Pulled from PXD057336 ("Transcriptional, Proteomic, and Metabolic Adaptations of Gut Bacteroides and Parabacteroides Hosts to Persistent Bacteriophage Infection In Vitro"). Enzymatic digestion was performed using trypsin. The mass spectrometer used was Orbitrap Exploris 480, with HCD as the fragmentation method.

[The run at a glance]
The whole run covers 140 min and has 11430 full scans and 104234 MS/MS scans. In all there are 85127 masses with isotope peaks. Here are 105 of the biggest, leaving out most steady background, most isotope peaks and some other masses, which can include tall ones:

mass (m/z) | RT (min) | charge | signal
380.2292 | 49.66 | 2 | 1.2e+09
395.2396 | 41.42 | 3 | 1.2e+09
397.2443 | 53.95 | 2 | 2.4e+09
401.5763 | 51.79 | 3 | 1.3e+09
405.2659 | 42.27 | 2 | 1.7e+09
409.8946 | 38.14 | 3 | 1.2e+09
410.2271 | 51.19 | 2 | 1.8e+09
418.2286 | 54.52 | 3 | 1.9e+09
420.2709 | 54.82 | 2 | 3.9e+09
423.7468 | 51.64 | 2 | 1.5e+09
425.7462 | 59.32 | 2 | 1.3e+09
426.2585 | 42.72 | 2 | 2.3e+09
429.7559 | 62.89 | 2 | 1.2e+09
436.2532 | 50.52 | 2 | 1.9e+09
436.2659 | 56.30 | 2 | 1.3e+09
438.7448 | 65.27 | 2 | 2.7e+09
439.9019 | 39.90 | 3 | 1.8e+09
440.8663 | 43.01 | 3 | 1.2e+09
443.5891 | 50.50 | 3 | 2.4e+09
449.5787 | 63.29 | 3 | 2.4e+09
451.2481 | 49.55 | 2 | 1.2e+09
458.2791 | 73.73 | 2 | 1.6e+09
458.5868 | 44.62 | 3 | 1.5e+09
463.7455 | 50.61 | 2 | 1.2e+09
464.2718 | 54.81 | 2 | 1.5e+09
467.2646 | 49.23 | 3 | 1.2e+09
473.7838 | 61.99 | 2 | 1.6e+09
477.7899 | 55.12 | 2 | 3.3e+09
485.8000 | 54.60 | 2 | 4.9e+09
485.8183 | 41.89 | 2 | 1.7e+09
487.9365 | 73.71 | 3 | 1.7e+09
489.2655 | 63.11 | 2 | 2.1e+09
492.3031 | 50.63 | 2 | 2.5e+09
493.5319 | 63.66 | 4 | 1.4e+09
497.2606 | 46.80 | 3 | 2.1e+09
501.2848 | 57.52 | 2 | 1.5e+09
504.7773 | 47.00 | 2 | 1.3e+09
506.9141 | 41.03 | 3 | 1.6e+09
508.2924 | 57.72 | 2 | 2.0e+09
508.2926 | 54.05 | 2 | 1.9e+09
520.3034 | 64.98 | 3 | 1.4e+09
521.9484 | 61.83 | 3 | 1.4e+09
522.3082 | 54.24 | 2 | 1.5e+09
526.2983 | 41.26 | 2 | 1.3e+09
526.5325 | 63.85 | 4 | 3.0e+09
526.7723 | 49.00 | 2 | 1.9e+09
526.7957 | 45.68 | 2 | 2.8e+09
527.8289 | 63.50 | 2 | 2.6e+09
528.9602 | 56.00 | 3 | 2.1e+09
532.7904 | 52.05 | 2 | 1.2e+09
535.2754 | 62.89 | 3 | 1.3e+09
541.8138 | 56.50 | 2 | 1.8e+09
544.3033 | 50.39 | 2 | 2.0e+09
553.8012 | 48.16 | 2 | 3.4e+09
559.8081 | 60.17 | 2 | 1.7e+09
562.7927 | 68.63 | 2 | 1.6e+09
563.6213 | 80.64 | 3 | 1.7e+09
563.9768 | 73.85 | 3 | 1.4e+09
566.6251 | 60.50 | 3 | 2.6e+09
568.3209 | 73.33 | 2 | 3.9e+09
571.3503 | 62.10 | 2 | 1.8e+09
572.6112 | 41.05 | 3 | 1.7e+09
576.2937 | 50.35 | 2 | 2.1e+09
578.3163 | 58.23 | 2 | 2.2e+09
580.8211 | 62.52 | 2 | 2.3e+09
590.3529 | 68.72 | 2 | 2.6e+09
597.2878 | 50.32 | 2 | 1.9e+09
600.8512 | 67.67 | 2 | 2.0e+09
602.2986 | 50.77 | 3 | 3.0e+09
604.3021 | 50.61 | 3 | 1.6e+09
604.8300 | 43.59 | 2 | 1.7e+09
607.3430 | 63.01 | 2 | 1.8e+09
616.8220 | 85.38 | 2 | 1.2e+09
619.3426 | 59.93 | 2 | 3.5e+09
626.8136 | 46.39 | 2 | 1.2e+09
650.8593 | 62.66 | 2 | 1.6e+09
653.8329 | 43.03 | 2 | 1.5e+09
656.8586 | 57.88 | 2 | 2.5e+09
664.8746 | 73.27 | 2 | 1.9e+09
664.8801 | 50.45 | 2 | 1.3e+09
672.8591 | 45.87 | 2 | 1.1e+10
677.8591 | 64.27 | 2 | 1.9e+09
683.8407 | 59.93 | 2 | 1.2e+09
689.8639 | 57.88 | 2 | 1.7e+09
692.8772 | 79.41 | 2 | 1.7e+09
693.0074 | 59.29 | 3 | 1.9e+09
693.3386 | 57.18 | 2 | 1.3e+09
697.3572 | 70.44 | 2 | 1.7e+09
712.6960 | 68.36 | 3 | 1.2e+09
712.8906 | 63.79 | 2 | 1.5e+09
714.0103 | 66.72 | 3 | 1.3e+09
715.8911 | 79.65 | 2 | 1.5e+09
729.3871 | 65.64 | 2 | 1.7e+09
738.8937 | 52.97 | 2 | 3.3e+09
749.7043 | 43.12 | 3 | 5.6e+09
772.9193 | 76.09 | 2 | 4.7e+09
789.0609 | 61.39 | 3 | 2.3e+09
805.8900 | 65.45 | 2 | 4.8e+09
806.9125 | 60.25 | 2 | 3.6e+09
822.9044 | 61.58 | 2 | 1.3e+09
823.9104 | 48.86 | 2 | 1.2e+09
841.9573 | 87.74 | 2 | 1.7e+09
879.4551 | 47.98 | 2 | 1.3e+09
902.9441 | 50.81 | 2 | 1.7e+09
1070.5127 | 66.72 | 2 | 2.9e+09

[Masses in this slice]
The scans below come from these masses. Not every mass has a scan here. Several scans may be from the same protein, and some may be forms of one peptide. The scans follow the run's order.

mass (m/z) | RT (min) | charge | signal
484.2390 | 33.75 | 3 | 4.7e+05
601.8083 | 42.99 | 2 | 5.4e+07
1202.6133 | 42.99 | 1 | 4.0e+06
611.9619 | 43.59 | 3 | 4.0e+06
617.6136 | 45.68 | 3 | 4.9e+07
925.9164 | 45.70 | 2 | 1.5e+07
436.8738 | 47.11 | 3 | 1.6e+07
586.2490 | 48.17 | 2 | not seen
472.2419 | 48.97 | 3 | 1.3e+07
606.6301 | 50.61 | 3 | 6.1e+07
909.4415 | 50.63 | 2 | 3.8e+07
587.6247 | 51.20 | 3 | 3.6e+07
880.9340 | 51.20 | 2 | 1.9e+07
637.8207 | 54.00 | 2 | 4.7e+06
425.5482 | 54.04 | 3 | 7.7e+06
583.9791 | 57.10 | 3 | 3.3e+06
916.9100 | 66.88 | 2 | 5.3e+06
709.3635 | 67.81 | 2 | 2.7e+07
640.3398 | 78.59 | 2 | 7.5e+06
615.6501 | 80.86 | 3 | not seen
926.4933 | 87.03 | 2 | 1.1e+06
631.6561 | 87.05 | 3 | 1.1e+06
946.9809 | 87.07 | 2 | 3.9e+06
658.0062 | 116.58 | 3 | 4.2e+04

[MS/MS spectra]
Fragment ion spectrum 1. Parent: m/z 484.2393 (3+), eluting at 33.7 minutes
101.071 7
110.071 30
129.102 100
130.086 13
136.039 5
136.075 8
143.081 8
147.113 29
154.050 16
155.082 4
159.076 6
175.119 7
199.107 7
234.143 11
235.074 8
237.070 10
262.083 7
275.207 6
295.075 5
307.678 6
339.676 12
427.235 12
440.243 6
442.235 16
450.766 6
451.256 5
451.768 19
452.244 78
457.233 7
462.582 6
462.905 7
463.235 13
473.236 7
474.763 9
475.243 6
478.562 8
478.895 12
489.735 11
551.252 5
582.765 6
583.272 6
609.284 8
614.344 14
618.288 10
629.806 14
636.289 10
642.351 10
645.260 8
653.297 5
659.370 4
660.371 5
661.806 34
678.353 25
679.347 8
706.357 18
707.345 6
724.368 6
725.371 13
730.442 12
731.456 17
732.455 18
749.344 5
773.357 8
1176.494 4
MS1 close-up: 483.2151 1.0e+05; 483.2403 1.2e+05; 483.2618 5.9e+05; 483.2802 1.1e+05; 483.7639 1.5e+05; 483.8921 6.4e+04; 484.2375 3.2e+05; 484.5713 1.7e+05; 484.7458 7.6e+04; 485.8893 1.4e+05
Fragment ions: 110.07 -> immonium H, 129.10 -> y1-H2O+, 130.09 -> y1-NH3+, 136.08 -> immonium Y, 147.11 -> y1+, 199.11 -> b2-NH3+, 234.14 -> y2+, 307.68 -> y6-CH4SO++, 339.68 -> y6++, 462.91 -> prec-CH4SO+++, 473.24 -> b5+, 478.56 -> prec-NH3+++, 478.90 -> prec-NH3+++ isotope, 489.74 -> y8++, 582.77 -> y10++, 583.27 -> y10++ isotope, 609.28 -> b11++, 618.29 -> y11++, 629.81 -> y12-CH4SO++, 636.29 -> b6+, 653.30 -> y12-NH3++, 661.81 -> y12++, 678.35 -> y6+, 773.36 -> b7+
Top hit: KSAADYHPM[+15.9949]TVSK, 0.99

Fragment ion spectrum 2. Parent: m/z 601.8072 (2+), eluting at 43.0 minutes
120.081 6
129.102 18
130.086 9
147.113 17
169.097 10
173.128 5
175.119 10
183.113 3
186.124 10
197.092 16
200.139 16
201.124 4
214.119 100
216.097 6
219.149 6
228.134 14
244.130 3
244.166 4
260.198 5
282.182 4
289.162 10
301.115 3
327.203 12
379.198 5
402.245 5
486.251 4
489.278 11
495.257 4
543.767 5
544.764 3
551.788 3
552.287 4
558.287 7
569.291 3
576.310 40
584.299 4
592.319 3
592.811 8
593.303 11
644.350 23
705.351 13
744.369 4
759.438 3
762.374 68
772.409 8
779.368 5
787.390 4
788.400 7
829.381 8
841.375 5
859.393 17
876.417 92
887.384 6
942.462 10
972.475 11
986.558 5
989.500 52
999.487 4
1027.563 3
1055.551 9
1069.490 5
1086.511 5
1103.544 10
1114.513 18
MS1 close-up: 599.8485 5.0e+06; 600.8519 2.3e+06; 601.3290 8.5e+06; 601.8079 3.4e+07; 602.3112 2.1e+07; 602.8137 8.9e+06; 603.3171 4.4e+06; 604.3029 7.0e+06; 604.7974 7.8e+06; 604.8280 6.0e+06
Fragment ions: 173.13 -> int. SI-CO, 175.12 -> y1+, 183.11 -> int. SI-H2O, 186.12 -> a2+, 197.09 -> b2-NH3+, 200.14 -> int. NL-CO, 201.12 -> int. SI, 214.12 -> b2+, 228.13 -> int. NL, 289.16 -> y2+, 301.12 -> int. NGE, 327.20 -> b3+, 402.25 -> y3+, 486.25 -> y9-H2O++, 489.28 -> y4+, 495.26 -> y9++, 543.77 -> y10-NH3++, 576.31 -> y5+, 705.35 -> y6+, 744.37 -> y7-H2O+, 762.37 -> y7+, 859.39 -> y8-NH3+, 876.42 -> y8+, 972.48 -> y9-NH3+, 989.50 -> y9+, 1086.51 -> y10-NH3+, 1103.54 -> y10+
Top hit: VNLNGESSINR, 0.99
Probable co-eluting peptide: TNNIDRDIIK [z=2] - 147.11 -> y1+, 216.10 -> b2+, 260.20 -> y2+, 759.44 -> y6+, 829.38 -> b7+, 942.46 -> b8+, 986.56 -> y8+, 1055.55 -> b9+

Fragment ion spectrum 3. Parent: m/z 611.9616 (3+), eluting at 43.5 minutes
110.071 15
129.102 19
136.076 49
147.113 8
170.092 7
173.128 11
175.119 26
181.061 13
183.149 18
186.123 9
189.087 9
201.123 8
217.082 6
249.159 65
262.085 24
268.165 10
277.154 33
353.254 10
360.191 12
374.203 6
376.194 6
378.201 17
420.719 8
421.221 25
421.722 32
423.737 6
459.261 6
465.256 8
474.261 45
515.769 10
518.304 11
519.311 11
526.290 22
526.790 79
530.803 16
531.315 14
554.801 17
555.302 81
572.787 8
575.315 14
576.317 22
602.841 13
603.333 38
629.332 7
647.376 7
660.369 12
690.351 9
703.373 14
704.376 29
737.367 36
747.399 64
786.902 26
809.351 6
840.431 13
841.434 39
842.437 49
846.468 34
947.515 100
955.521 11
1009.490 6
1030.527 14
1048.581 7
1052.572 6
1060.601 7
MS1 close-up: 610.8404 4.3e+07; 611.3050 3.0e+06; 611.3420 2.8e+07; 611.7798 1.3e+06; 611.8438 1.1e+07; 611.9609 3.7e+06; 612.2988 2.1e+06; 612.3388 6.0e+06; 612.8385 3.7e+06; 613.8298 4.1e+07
Fragment ions: 262.09 -> b2+, 376.19 -> y4+, 515.77 -> y10++, 572.79 -> y11++, 629.33 -> y12++, 690.35 -> y7+, 737.37 -> y14++, 786.90 -> y15++, 1030.53 -> y10+
Top hit: NM[+15.9949]VSEINPDKNSLGSRG, 0.90
Probable co-eluting peptide: YLTVSEVKER [z=2] - 175.12 -> y1+, 277.15 -> b2+, 378.20 -> b3+, 660.37 -> y5+, 747.40 -> y6+, 846.47 -> y7+, 947.52 -> y8+, 1060.60 -> y9+

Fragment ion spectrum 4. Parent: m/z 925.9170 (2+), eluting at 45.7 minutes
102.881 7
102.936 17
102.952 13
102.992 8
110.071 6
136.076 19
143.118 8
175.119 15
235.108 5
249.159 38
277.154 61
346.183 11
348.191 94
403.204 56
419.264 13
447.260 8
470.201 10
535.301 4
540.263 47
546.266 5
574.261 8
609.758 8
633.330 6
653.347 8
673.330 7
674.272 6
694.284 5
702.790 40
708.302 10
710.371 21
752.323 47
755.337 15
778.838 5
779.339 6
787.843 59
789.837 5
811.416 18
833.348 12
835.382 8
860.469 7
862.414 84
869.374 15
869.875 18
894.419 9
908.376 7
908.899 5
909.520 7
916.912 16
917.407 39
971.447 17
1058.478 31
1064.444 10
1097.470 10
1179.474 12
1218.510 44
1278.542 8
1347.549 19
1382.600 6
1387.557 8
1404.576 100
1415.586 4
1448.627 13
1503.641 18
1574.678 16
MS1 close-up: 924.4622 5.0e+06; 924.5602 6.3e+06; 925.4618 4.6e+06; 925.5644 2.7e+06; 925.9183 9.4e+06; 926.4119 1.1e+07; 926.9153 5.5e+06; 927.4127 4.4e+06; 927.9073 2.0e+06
Fragment ions: 110.07 -> immonium H, 136.08 -> immonium Y, 175.12 -> y1+, 235.11 -> int. YA, 249.16 -> a2+, 277.15 -> b2+, 346.18 -> y3+, 348.19 -> b3+, 403.20 -> y4+, 419.26 -> a4+, 447.26 -> b4+, 540.26 -> y5+, 609.76 -> y11++, 633.33 -> b6+, 653.35 -> y6+, 694.28 -> y13-NH3++, 702.79 -> y13++, 710.37 -> y7+, 752.32 -> y14++, 778.84 -> y15-H2O++, 779.34 -> y15-H2O++ isotope, 787.84 -> y15++, 811.42 -> y8+, 869.37 -> y16++, 869.88 -> y16++ isotope, 916.91 -> prec-H2O++, 917.41 -> prec-NH3++, 971.45 -> y9+, 1058.48 -> y10+, 1218.51 -> y11+, 1347.55 -> y12+, 1387.56 -> y13-NH3+, 1404.58 -> y13+, 1448.63 -> b13+, 1503.64 -> y14+, 1574.68 -> y15+
Top hit: LYAVGEC[+57.0215]SC[+57.0215]TGLHGGNR, 0.99

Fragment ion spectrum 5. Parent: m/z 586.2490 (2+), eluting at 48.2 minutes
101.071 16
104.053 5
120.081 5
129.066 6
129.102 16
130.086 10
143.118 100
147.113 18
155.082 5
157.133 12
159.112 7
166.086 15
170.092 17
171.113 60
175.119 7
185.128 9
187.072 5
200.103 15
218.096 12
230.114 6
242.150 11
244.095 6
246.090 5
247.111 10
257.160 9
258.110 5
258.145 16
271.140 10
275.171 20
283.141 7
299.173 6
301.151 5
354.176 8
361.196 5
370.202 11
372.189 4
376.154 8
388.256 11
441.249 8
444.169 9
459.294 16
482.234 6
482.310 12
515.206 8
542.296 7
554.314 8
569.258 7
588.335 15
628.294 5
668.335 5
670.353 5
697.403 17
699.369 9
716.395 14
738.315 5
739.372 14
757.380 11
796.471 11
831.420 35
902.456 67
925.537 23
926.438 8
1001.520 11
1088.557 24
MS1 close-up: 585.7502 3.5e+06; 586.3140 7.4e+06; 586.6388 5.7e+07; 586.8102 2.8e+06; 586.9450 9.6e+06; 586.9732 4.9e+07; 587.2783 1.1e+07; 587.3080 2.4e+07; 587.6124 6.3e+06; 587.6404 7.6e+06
Fragment ions: 101.07 -> immonium Q, 104.05 -> immonium M, 120.08 -> immonium F, 129.10 -> y1-H2O+, 130.09 -> y1-NH3+, 147.11 -> y1+, 218.10 -> a2+, 246.09 -> b2+, 257.16 -> y2-H2O+, 258.15 -> y2-NH3+, 275.17 -> y2+
Top hit: NMGGEEFMQK via the M+1 peak, 0.65; or none of these, 0.35

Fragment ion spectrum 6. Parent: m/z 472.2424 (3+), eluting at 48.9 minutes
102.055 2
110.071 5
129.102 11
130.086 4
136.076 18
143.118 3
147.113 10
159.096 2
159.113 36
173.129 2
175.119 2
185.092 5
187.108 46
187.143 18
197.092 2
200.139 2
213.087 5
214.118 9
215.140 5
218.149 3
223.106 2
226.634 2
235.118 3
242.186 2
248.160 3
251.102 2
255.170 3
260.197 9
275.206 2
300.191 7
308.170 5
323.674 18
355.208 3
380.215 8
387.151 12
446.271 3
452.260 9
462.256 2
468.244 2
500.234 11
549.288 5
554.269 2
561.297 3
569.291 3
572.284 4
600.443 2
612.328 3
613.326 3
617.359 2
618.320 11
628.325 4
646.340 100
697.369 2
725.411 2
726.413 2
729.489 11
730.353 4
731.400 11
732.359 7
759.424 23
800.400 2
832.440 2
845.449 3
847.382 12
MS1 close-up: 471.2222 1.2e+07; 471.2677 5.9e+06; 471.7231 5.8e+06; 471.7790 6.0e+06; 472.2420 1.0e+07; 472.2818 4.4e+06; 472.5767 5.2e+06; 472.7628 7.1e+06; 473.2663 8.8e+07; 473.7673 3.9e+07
Fragment ions: 110.07 -> immonium H, 129.10 -> y1-H2O+, 130.09 -> y1-NH3+, 136.08 -> immonium Y, 143.12 -> a2+, 147.11 -> y1+, 200.14 -> y2-H2O+, 218.15 -> y2+, 226.63 -> y4++, 308.17 -> b3+, 355.21 -> y3+, 452.26 -> y4+, 554.27 -> y9++, 572.28 -> b5+, 730.35 -> y6+, 800.40 -> b7+
Top hit: GLHYTIDYPHAK, 0.90

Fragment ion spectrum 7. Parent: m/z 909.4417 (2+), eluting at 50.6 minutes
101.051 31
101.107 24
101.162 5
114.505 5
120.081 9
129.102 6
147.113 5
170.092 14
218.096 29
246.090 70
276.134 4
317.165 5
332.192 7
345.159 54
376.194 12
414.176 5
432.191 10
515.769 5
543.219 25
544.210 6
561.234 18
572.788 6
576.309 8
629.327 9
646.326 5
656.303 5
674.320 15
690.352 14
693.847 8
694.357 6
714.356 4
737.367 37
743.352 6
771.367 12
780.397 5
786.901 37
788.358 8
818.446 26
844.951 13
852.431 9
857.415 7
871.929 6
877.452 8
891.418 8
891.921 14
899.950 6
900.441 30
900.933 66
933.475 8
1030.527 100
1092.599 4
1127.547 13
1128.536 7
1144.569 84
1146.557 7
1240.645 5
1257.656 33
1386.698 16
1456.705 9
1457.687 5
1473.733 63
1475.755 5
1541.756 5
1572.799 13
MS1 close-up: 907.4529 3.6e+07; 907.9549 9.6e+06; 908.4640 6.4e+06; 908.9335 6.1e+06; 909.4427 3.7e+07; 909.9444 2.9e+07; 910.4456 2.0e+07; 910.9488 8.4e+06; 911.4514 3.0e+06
Compared with scan 3, this peptide measures about 15.99 Da lighter. Recurring here: scan 3's y4+, y7+, y10+, y10++, y11++, y12++, y14++ and y15++. Moved by the same mass: that scan's b2+ to 246.09.
Fragment ions: 101.11 -> immonium K, 218.10 -> a2+, 246.09 -> b2+, 317.17 -> a3+, 345.16 -> b3+, 376.19 -> y4+, 414.18 -> b4-H2O+, 432.19 -> b4+, 515.77 -> y10++, 543.22 -> b5-H2O+, 544.21 -> b5-NH3+, 561.23 -> b5+, 572.79 -> y11++, 576.31 -> y6+, 629.33 -> y12++, 646.33 -> a6+, 656.30 -> b6-H2O+, 674.32 -> b6+, 690.35 -> y7+, 693.85 -> y13++, 737.37 -> y14++, 786.90 -> y15++, 788.36 -> b7+, 818.45 -> y8+, 871.93 -> b16++, 900.44 -> prec-H2O++, 900.93 -> prec-NH3++, 933.48 -> y9+, 1030.53 -> y10+, 1127.55 -> y11-NH3+, 1128.54 -> b10+, 1144.57 -> y11+, 1257.66 -> y12+, 1386.70 -> y13+, 1456.71 -> y14-NH3+, 1473.73 -> y14+, 1572.80 -> y15+
Top hit: NMVSEINPDKNSLGSRG, 0.99

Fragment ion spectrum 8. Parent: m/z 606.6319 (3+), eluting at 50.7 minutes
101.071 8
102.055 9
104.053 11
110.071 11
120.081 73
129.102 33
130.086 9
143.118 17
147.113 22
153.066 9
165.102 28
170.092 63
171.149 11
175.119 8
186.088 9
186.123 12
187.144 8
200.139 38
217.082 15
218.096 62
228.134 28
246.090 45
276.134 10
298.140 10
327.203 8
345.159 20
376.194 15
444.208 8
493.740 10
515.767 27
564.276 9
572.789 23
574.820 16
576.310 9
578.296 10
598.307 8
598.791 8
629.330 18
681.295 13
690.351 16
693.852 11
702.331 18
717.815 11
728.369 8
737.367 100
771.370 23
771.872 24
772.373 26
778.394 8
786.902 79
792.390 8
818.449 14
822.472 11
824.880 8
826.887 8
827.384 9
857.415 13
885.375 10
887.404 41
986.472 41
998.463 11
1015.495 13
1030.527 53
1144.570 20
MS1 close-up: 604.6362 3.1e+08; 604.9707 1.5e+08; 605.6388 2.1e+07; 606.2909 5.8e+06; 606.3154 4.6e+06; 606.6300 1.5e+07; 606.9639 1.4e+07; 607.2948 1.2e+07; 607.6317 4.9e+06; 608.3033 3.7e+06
The same neutral mass as scan 7, in a different charge state and at about the same time. The peaks in common include scan 7's y10+, y10++, y11+, y11++, y12++, y13++, y14++ and y15++.
Fragment ions: 102.06 -> immonium E, 104.05 -> immonium M, 200.14 -> int. IN-CO, 217.08 -> int. SE, 218.10 -> a2+, 228.13 -> int. IN, 246.09 -> b2+, 345.16 -> b3+, 376.19 -> y4+, 444.21 -> int. SEIN, 515.77 -> y10++, 564.28 -> y11-NH3++, 572.79 -> y11++, 576.31 -> y6+, 629.33 -> y12++, 690.35 -> y7+, 693.85 -> y13++, 728.37 -> y14-H2O++, 737.37 -> y14++, 778.39 -> y15-NH3++, 786.90 -> y15++, 818.45 -> y8+, 1030.53 -> y10+, 1144.57 -> y11+
Top hit: NMVSEINPDKNSLGSRG, 0.99

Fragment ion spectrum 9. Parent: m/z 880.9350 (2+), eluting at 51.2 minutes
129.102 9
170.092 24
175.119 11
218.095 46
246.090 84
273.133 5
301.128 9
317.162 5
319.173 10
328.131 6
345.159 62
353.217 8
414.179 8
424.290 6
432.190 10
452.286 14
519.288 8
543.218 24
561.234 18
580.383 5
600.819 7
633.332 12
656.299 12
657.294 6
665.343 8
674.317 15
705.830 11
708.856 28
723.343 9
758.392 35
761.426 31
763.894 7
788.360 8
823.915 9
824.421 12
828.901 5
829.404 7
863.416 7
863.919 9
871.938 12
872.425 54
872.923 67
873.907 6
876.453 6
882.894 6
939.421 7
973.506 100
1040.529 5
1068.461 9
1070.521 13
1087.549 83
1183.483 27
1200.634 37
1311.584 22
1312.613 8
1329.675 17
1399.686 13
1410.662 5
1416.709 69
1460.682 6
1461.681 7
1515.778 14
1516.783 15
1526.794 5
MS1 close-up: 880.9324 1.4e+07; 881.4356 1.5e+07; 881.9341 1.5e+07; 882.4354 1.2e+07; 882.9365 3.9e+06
Against scan 7, this peptide measures about 57.01 Da lighter. Shared peaks include that scan's b2+, b3+, b4+, b5+, b6+ and b7+. Moved by the same mass: that scan's y4+ to 319.17 (y3+ here), y6+ to 519.29 (y5+ here), y7+ to 633.33 (y6+ here), y8+ to 761.43 (y7+ here), y9+ to 876.45 (y8+ here).
Fragment ions: 175.12 -> y1+, 218.10 -> a2+, 246.09 -> b2+, 317.16 -> a3+, 319.17 -> y3+, 328.13 -> b3-NH3+, 345.16 -> b3+, 414.18 -> b4-H2O+, 432.19 -> b4+, 519.29 -> y5+, 543.22 -> b5-H2O+, 561.23 -> b5+, 600.82 -> y11++, 633.33 -> y6+, 657.29 -> b6-NH3+, 665.34 -> y12++, 674.32 -> b6+, 708.86 -> y13++, 758.39 -> y14++, 761.43 -> y7+, 788.36 -> b7+, 823.92 -> y15++, 824.42 -> y15++ isotope, 872.43 -> prec-NH3++, 872.92 -> prec-NH3++ isotope, 876.45 -> y8+, 973.51 -> y9+, 1070.52 -> y10-NH3+, 1087.55 -> y10+, 1200.63 -> y11+, 1329.68 -> y12+, 1399.69 -> y13-NH3+, 1416.71 -> y13+, 1515.78 -> y14+, 1516.78 -> y14+ isotope
Top hit: NMVSEINPDKNSLGSR, 0.99

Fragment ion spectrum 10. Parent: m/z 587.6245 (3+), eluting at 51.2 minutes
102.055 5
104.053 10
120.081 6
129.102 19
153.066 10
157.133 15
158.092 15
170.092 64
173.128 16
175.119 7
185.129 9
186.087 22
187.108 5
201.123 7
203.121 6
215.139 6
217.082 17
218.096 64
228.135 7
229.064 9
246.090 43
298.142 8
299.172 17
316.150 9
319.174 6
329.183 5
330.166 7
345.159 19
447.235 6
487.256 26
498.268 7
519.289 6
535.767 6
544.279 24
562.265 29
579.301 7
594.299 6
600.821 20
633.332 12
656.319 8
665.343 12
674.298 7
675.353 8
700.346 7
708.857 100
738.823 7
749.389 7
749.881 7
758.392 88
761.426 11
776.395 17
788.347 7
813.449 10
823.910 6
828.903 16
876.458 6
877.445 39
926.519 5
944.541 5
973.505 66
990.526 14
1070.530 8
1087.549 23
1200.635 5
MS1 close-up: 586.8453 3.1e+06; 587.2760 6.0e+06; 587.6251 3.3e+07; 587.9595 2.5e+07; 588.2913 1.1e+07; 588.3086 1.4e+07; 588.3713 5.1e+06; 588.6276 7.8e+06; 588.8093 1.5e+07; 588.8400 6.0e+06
The same neutral mass as scan 9, in a different charge state and at about the same time. The peaks in common include scan 9's y9+, y10+, y11+, y11++, y12++, y13++, y14++ and y15++.
Fragment ions: 102.06 -> immonium E, 104.05 -> immonium M, 158.09 -> y1-NH3+, 173.13 -> int. SL-CO, 175.12 -> y1+, 187.11 -> int. VS, 201.12 -> int. SL, 217.08 -> int. SE, 218.10 -> a2+, 228.14 -> int. IN, 229.06 -> b2-NH3+, 246.09 -> b2+, 298.14 -> int. VSE-H2O, 316.15 -> int. VSE, 319.17 -> y3+, 330.17 -> int. SEI, 345.16 -> b3+, 487.26 -> y9++, 519.29 -> y5+, 535.77 -> y10-NH3++, 544.28 -> y10++, 600.82 -> y11++, 633.33 -> y6+, 665.34 -> y12++, 700.35 -> y13-NH3++, 708.86 -> y13++, 749.39 -> y14-H2O++, 749.88 -> y14-NH3++, 758.39 -> y14++, 761.43 -> y7+, 823.91 -> y15++, 876.46 -> y8+, 973.51 -> y9+, 1070.53 -> y10-NH3+, 1087.55 -> y10+, 1200.64 -> y11+
Top hit: NMVSEINPDKNSLGSR, 0.99
Probable co-eluting peptide: NALTTLPM[+15.9949]GGGK [z=2] - 186.09 -> b2+, 299.17 -> b3+, 562.27 -> y6+, 675.35 -> y7+, 776.40 -> y8+, 877.45 -> y9+, 990.53 -> y10+

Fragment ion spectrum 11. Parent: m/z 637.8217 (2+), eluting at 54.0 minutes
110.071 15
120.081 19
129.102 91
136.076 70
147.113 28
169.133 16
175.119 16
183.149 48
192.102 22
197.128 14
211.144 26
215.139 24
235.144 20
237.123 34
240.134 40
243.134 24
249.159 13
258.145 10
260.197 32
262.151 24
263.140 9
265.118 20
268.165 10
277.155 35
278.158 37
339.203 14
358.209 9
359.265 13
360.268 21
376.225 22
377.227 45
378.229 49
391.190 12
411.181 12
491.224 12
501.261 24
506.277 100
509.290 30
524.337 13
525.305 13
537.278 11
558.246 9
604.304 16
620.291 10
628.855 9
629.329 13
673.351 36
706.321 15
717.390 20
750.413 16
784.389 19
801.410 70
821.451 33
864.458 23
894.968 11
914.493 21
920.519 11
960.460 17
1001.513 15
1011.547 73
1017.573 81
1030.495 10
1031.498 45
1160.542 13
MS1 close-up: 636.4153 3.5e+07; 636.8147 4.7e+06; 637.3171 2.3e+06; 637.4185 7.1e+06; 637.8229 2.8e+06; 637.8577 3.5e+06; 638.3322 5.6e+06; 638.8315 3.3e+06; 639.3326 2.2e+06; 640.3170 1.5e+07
Fragment ions: 110.07 -> immonium H, 120.08 -> immonium F, 175.12 -> y1+, 262.15 -> y2+, 411.18 -> b3+, 491.22 -> y5+, 501.26 -> y9++, 558.25 -> b4+, 604.30 -> y6+, 717.39 -> y7+, 864.46 -> y8+, 1001.51 -> y9+
Top hit: LC[+57.0215]HFILGGDSR, 0.90
Probable co-eluting peptide: EKPVAIGYLER [z=2] - 258.15 -> b2+, 525.31 -> b5+, 750.41 -> y6+, 821.45 -> y7+, 920.52 -> y8+, 1017.57 -> y9+

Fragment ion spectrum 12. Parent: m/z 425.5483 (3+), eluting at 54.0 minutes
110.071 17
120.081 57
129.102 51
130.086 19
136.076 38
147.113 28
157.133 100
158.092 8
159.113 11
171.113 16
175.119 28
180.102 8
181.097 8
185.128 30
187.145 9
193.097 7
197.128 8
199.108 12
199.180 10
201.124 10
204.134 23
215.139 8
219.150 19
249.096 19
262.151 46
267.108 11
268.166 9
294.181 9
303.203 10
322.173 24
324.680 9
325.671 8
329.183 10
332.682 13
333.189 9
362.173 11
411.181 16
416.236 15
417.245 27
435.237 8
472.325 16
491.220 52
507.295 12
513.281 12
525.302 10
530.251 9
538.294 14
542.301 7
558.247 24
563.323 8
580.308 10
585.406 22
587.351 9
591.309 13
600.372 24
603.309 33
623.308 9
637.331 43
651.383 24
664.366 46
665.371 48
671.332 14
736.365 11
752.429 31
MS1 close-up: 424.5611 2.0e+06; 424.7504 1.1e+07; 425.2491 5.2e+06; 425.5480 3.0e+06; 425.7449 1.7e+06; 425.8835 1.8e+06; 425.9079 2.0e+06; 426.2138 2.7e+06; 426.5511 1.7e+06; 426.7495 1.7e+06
Same neutral mass as scan 11, at another charge and at about the same time. Shared peaks include scan 11's b3+, b4+, y1+, y2+ and y5+.
Fragment ions: 110.07 -> immonium H, 120.08 -> immonium F, 158.09 -> y1-NH3+, 175.12 -> y1+, 262.15 -> y2+, 411.18 -> b3+, 491.22 -> y5+, 530.25 -> a4+, 558.25 -> b4+, 671.33 -> b5+
Top hit: LC[+57.0215]HFILGGDSR, 0.99
Probable co-eluting peptide: EKPVAIGYLER [z=3] - 417.25 -> y3+, 525.30 -> b5+, 580.31 -> y4+, 637.33 -> y5+

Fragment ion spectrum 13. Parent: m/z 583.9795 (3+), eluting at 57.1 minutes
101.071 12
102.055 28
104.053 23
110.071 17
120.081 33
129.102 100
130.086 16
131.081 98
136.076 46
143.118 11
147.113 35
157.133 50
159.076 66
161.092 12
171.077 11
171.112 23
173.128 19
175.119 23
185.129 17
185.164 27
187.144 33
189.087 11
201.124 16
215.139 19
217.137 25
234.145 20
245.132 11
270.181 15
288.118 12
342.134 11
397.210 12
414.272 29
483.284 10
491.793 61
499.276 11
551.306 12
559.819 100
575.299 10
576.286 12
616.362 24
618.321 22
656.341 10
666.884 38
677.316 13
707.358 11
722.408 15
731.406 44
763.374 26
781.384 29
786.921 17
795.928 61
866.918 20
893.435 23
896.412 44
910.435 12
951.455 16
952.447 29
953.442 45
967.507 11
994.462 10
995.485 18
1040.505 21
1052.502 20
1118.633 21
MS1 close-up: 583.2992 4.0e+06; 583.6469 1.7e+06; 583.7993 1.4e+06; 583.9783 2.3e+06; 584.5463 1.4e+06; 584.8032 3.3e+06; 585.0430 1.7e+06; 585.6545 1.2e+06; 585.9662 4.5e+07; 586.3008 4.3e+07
Fragment ions: 101.07 -> immonium Q, 102.06 -> immonium E, 129.10 -> y1-H2O+, 130.09 -> y1-NH3+, 131.08 -> a2+, 136.08 -> immonium Y, 147.11 -> y1+, 159.08 -> b2+, 234.15 -> y2+, 288.12 -> b3+, 397.21 -> y3+, 551.31 -> y10-NH3++, 559.82 -> y10++, 616.36 -> y11++, 666.88 -> y12++, 722.41 -> y13-H2O++, 731.41 -> y13++, 786.92 -> y14-H2O++, 795.93 -> y14++, 1052.50 -> b10-NH3+, 1118.63 -> y10+
Top hit: SAEETLPGRQLGLYSK via the M+1 peak, 0.99

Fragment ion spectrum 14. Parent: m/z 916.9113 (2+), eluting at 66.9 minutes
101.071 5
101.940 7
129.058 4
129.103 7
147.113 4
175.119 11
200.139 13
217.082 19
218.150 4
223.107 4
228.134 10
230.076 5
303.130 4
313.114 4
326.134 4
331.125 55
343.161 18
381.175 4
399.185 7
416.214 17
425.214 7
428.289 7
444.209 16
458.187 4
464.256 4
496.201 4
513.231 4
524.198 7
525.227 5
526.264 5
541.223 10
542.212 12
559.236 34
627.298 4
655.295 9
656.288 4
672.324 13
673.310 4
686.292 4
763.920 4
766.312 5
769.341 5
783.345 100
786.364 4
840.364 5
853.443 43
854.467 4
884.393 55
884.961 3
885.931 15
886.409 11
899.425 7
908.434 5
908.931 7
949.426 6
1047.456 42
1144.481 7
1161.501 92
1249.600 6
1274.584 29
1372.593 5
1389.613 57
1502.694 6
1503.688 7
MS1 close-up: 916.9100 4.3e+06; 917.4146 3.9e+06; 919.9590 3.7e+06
Fragment ions: 175.12 -> y1+, 200.14 -> int. NI-CO, 217.08 -> b2+, 228.13 -> int. NI, 230.08 -> int. DN, 303.13 -> a3+, 313.11 -> b3-H2O+, 331.13 -> b3+, 343.16 -> int. DNI, 416.21 -> a4+, 425.21 -> y3+, 444.21 -> b4+, 458.19 -> int. DNID, 526.26 -> y4+, 541.22 -> b5-H2O+, 542.21 -> b5-NH3+, 559.24 -> b5+, 655.30 -> b6-NH3+, 672.32 -> b6+, 686.29 -> y5+, 766.31 -> y6-NH3+, 769.34 -> b7-NH3+, 783.35 -> y6+, 786.36 -> b7+, 884.39 -> y7+, 949.43 -> b8+, 1047.46 -> y8+, 1144.48 -> y9-NH3+, 1161.50 -> y9+, 1274.58 -> y10+, 1372.59 -> y11-NH3+, 1389.61 -> y11+, 1502.69 -> y12+, 1503.69 -> y12+ isotope
Top hit: TDNIDINYTPC[+57.0215]TSYR, 0.99

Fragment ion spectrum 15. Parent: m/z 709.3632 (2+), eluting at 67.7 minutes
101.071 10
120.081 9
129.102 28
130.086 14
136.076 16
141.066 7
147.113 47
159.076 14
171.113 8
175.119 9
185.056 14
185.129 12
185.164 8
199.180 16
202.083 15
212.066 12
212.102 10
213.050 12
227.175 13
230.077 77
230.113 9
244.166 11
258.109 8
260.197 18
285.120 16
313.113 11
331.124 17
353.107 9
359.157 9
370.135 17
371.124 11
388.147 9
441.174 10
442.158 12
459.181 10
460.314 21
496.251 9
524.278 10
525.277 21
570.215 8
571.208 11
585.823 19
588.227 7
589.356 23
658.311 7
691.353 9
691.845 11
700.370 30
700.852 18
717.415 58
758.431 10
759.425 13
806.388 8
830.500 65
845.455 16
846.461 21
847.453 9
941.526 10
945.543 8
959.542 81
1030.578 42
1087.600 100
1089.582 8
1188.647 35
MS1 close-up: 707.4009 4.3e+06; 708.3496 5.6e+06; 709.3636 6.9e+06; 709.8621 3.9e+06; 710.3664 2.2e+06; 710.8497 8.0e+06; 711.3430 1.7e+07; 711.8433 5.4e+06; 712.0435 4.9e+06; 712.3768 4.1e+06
Fragment ions: 101.07 -> immonium Q, 129.10 -> y1-H2O+, 130.09 -> y1-NH3+, 141.07 -> int. TG-H2O, 147.11 -> y1+, 159.08 -> int. TG, 199.18 -> int. LI-CO, 202.08 -> a2+, 212.07 -> b2-H2O+, 212.10 -> int. TGA-H2O, 213.05 -> b2-NH3+, 227.18 -> int. LI, 230.08 -> b2+, 230.11 -> int. TGA, 258.11 -> int. QE, 260.20 -> y2+, 313.11 -> b3-H2O+, 331.12 -> b3+, 359.16 -> int. TGAE, 370.14 -> b4-H2O+, 371.12 -> b4-NH3+, 388.15 -> b4+, 441.17 -> b5-H2O+, 442.16 -> b5-NH3+, 459.18 -> b5+, 460.31 -> y4+, 570.22 -> b6-H2O+, 585.82 -> y11-H2O++, 588.23 -> b6+, 589.36 -> y5+, 700.85 -> prec-NH3++, 717.42 -> y6+, 830.50 -> y7+, 941.53 -> y8-H2O+, 959.54 -> y8+, 1030.58 -> y9+, 1087.60 -> y10+, 1188.65 -> y11+
Top hit: DNTGAEIQESLIK, 0.99

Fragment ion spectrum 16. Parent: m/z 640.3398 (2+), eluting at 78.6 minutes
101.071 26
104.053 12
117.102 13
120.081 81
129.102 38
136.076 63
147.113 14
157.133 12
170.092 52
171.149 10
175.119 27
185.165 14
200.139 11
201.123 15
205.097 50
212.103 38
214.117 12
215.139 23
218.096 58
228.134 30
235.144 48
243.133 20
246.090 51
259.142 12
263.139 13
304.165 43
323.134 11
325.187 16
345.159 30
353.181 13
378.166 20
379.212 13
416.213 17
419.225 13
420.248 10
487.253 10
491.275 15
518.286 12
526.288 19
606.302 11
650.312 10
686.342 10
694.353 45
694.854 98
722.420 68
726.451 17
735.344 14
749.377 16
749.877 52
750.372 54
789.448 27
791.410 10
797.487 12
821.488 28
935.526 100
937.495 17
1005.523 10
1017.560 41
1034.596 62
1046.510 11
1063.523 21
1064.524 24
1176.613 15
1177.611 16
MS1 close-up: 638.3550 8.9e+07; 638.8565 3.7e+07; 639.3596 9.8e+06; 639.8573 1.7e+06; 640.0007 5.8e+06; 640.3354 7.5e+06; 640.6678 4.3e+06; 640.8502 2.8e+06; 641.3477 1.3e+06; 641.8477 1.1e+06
Fragment ions: 104.05 -> immonium M, 136.08 -> immonium Y, 175.12 -> y1+, 218.10 -> a2+, 246.09 -> b2+, 259.14 -> y2-NH3+, 345.16 -> b3+, 722.42 -> y6+, 821.49 -> y7+, 935.53 -> y8+, 1034.60 -> y9+
Top hit: NMVNVGYLITR, 0.90
Probable co-eluting peptide: FGVVQPNIQSLEDKMGR [z=3] - 205.10 -> b2+, 304.17 -> b3+, 491.28 -> y4+, 606.30 -> y5+, 735.34 -> y6+, 1063.52 -> y9+

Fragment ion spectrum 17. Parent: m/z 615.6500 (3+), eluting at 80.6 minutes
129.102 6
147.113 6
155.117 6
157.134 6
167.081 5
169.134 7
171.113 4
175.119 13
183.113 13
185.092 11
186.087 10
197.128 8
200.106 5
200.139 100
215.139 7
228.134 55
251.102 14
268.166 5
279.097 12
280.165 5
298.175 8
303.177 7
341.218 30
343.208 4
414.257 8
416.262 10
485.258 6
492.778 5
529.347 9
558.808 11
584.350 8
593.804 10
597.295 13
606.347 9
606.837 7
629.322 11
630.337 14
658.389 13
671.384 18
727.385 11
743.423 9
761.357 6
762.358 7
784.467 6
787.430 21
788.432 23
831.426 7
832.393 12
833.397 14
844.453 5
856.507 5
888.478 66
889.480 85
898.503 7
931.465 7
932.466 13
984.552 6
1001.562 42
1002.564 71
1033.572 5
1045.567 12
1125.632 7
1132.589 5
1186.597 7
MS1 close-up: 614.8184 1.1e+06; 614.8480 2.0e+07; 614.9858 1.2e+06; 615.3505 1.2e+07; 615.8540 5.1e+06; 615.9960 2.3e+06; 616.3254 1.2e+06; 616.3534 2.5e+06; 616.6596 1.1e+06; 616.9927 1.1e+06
Fragment ions: 129.10 -> y1-H2O+, 147.11 -> y1+, 251.10 -> a2+, 279.10 -> b2+, 485.26 -> y14+++, 593.80 -> y11++, 629.32 -> y12++, 727.39 -> y14++, 1186.60 -> y11+
Top hit: DYIPVAPAAHYLC[+57.0215]GGIK, 0.90
Probable co-eluting peptide: NLLTEEILQR [z=2] - 175.12 -> y1+, 228.13 -> b2+, 303.18 -> y2+, 341.22 -> b3+, 416.26 -> y3+, 529.35 -> y4+, 658.39 -> y5+, 787.43 -> y6+, 888.48 -> y7+, 1001.56 -> y8+

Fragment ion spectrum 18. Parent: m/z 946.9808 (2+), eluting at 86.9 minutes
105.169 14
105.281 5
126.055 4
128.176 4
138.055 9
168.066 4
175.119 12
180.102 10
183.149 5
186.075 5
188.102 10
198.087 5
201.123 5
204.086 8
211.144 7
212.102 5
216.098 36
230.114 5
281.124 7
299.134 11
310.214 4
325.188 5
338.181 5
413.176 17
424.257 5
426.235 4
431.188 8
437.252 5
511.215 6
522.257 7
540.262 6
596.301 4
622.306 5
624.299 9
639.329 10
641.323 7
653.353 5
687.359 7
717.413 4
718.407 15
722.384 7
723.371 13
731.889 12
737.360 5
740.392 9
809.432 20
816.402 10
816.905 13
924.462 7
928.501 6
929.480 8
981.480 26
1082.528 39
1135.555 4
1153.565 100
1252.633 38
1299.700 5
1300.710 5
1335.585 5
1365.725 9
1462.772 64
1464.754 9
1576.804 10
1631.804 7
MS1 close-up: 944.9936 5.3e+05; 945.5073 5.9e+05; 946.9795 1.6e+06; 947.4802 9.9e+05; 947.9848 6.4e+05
Fragment ions: 175.12 -> y1+, 183.15 -> int. PL-CO, 188.10 -> a2+, 198.09 -> b2-H2O+, 211.14 -> int. PL, 212.10 -> int. NP, 216.10 -> b2+, 230.11 -> int. ATG, 299.13 -> b3-H2O+, 310.21 -> int. PLV, 325.19 -> int. NPL, 338.18 -> y2+, 413.18 -> b4-H2O+, 424.26 -> int. NPLV, 426.24 -> int. TNPL, 431.19 -> b4+, 437.25 -> y3+, 511.22 -> b5-NH3+, 622.31 -> y5-NH3+, 624.30 -> b6-NH3+, 639.33 -> y5+, 641.32 -> b6+, 722.38 -> b7-H2O+, 723.37 -> b7-NH3+, 731.89 -> y14++, 740.39 -> b7+, 809.43 -> y7+, 924.46 -> y8+, 981.48 -> y9+, 1082.53 -> y10+, 1135.56 -> y11-H2O+, 1153.57 -> y11+, 1252.63 -> y12+, 1365.73 -> y13+, 1462.77 -> y14+, 1576.80 -> y15+
Top hit: NTTNPLVATGDGIAMVYR, 0.99

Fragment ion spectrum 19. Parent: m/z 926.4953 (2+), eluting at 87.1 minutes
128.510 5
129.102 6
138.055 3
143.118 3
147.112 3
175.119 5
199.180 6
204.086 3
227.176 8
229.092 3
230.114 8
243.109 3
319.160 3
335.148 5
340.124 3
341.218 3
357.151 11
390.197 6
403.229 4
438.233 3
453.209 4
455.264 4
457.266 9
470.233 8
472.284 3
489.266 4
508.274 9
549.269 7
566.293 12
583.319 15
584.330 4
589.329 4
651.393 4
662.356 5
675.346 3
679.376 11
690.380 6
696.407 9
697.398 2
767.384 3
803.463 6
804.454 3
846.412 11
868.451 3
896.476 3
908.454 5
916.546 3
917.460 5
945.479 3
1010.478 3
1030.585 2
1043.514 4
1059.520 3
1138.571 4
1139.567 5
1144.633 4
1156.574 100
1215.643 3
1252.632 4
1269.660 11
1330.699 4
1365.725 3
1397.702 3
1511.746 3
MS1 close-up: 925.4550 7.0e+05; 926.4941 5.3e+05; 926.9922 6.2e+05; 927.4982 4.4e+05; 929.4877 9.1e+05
Fragment ions: 129.10 -> y1-H2O+, 147.11 -> y1+, 199.18 -> a2+, 227.18 -> b2+, 229.09 -> int. NN, 243.11 -> int. NQ, 319.16 -> y3+, 341.22 -> b3+, 357.15 -> int. NNQ, 390.20 -> y4+, 438.23 -> b4-NH3+, 455.26 -> b4+, 470.23 -> int. LNNQ, 489.27 -> y5+, 566.29 -> b5-NH3+, 583.32 -> b5+, 675.35 -> y6+, 679.38 -> b6-NH3+, 696.41 -> b6+, 846.41 -> y8+, 945.48 -> y9+, 1059.52 -> y10+, 1138.57 -> y11-H2O+, 1139.57 -> y11-H2O+ isotope, 1156.57 -> y11+, 1252.63 -> y12-NH3+, 1269.66 -> y12+, 1397.70 -> y13+, 1511.75 -> y14+
Top hit: LLNNQIPNVGNWVAGDK, 0.90

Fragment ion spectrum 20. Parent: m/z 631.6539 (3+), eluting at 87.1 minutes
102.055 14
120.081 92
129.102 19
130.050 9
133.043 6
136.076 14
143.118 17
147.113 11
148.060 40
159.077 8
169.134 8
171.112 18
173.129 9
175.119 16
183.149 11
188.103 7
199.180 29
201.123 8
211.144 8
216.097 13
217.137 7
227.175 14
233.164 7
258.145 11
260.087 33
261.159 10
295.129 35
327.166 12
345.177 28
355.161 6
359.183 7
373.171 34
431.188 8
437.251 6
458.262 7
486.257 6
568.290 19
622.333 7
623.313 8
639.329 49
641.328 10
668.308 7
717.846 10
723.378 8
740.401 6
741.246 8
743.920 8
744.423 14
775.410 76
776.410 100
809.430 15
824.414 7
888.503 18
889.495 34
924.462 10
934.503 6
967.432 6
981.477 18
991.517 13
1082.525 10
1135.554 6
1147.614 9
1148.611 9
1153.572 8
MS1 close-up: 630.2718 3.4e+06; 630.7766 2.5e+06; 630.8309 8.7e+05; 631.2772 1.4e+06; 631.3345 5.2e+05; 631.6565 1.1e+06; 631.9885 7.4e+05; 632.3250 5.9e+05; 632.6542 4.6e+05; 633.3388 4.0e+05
The same neutral mass as scan 18, at another charge and at about the same time. The peaks in common include scan 18's y1+, y3+, y5+, y7+, y8+, y9+, y10+ and y11+.
Fragment ions: 136.08 -> immonium Y, 175.12 -> y1+, 188.10 -> a2+, 216.10 -> b2+, 431.19 -> b4+, 437.25 -> y3+, 568.29 -> y4+, 623.31 -> b6-H2O+, 639.33 -> y5+, 641.33 -> b6+, 723.38 -> b7-NH3+, 740.40 -> b7+, 809.43 -> y7+, 924.46 -> y8+, 981.48 -> y9+, 1082.53 -> y10+, 1135.55 -> y11-H2O+, 1153.57 -> y11+
Top hit: NTTNPLVATGDGIAMVYR, 0.99

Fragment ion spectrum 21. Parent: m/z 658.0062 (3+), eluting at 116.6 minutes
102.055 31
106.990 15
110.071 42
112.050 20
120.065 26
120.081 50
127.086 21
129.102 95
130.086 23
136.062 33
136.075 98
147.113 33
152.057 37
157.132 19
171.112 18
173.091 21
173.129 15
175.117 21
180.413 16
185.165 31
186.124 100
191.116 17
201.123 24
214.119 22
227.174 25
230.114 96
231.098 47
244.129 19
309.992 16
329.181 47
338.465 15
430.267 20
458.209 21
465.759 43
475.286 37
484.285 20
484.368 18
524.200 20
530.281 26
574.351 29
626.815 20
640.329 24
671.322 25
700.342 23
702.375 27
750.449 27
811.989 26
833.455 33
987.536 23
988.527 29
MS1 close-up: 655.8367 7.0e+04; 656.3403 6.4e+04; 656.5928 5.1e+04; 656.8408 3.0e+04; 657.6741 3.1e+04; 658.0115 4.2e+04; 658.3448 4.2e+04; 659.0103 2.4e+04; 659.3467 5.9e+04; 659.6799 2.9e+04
Fragment ions: -
Top hit: no reliable match

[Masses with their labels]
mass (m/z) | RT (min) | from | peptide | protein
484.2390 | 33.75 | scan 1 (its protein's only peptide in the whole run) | KSAADYHPM[+15.9949]TVSK | Alpha-2-macroglobulin domain-containing protein (A0AAQ0LW25) (rests on one peptide)
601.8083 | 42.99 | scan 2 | VNLNGESSINR | L-aspartate oxidase (A0AAQ0RS09)
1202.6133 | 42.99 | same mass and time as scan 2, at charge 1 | VNLNGESSINR | L-aspartate oxidase (A0AAQ0RS09)
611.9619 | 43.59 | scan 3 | NM[+15.9949]VSEINPDKNSLGSRG | Uncharacterized protein (A0A6N2SJF1)
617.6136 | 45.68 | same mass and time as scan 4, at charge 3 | LYAVGEC[+57.0215]SC[+57.0215]TGLHGGNR | L-aspartate oxidase (A0AAQ0RS09)
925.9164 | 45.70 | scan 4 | LYAVGEC[+57.0215]SC[+57.0215]TGLHGGNR | L-aspartate oxidase (A0AAQ0RS09)
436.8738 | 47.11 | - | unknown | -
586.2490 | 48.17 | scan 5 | NMGGEEFMQK via the M+1 peak (uncertain) | L-aspartate oxidase (A0AAQ0RS09), if the peptide is right
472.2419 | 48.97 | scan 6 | GLHYTIDYPHAK | L-aspartate oxidase (A0AAQ0RS09)
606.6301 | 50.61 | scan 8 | NMVSEINPDKNSLGSRG | Uncharacterized protein (A0A6N2SJF1)
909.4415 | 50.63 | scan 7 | NMVSEINPDKNSLGSRG | Uncharacterized protein (A0A6N2SJF1)
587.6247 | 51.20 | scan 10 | NMVSEINPDKNSLGSR | Uncharacterized protein (A0A6N2SJF1)
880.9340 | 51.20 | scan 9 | NMVSEINPDKNSLGSR | Uncharacterized protein (A0A6N2SJF1)
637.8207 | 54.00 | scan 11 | LC[+57.0215]HFILGGDSR | Uncharacterized protein (A0AAQ0RSZ0)
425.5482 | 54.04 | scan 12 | LC[+57.0215]HFILGGDSR | Uncharacterized protein (A0AAQ0RSZ0)
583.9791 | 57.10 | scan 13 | SAEETLPGRQLGLYSK via the M+1 peak | Uncharacterized protein (A0A6N2SJF1)
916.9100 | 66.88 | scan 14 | TDNIDINYTPC[+57.0215]TSYR | Uncharacterized protein (A0AAQ0RSZ0)
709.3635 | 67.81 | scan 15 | DNTGAEIQESLIK | L-aspartate oxidase (A0AAQ0RS09)
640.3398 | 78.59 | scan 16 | NMVNVGYLITR | L-aspartate oxidase (A0AAQ0RS09)
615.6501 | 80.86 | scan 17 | DYIPVAPAAHYLC[+57.0215]GGIK | L-aspartate oxidase (A0AAQ0RS09)
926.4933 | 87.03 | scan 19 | LLNNQIPNVGNWVAGDK | Uncharacterized protein (A0AAQ0RSZ0)
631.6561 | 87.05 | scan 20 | NTTNPLVATGDGIAMVYR | L-aspartate oxidase (A0AAQ0RS09)
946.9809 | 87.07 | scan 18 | NTTNPLVATGDGIAMVYR | L-aspartate oxidase (A0AAQ0RS09)
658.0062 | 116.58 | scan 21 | unknown | -

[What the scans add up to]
- Scans 2, 4, 6, 15, 16, 17, 18 and 20: 7 peptides of L-aspartate oxidase (DWX27_14395, A0AAQ0RS09, Bacteroides intestinalis). These scans cover residues 127-139, 211-228, 341-385, 491-501 and 511-522 of its 523 residues. Scan 5 may belong here too.
- Scans 3, 7, 8, 9, 10 and 13: 3 peptides of Uncharacterized protein (BILFYP9_01139, A0A6N2SJF1, Bacteroides intestinalis). These scans cover residues 18-33 and 41-57 of its 57 residues.
- Scans 11, 12, 14 and 19: 3 peptides of Uncharacterized protein (DWX27_05090, A0AAQ0RSZ0, Bacteroides intestinalis). These scans cover residues 203-213, 560-574 and 584-600 of its 618 residues.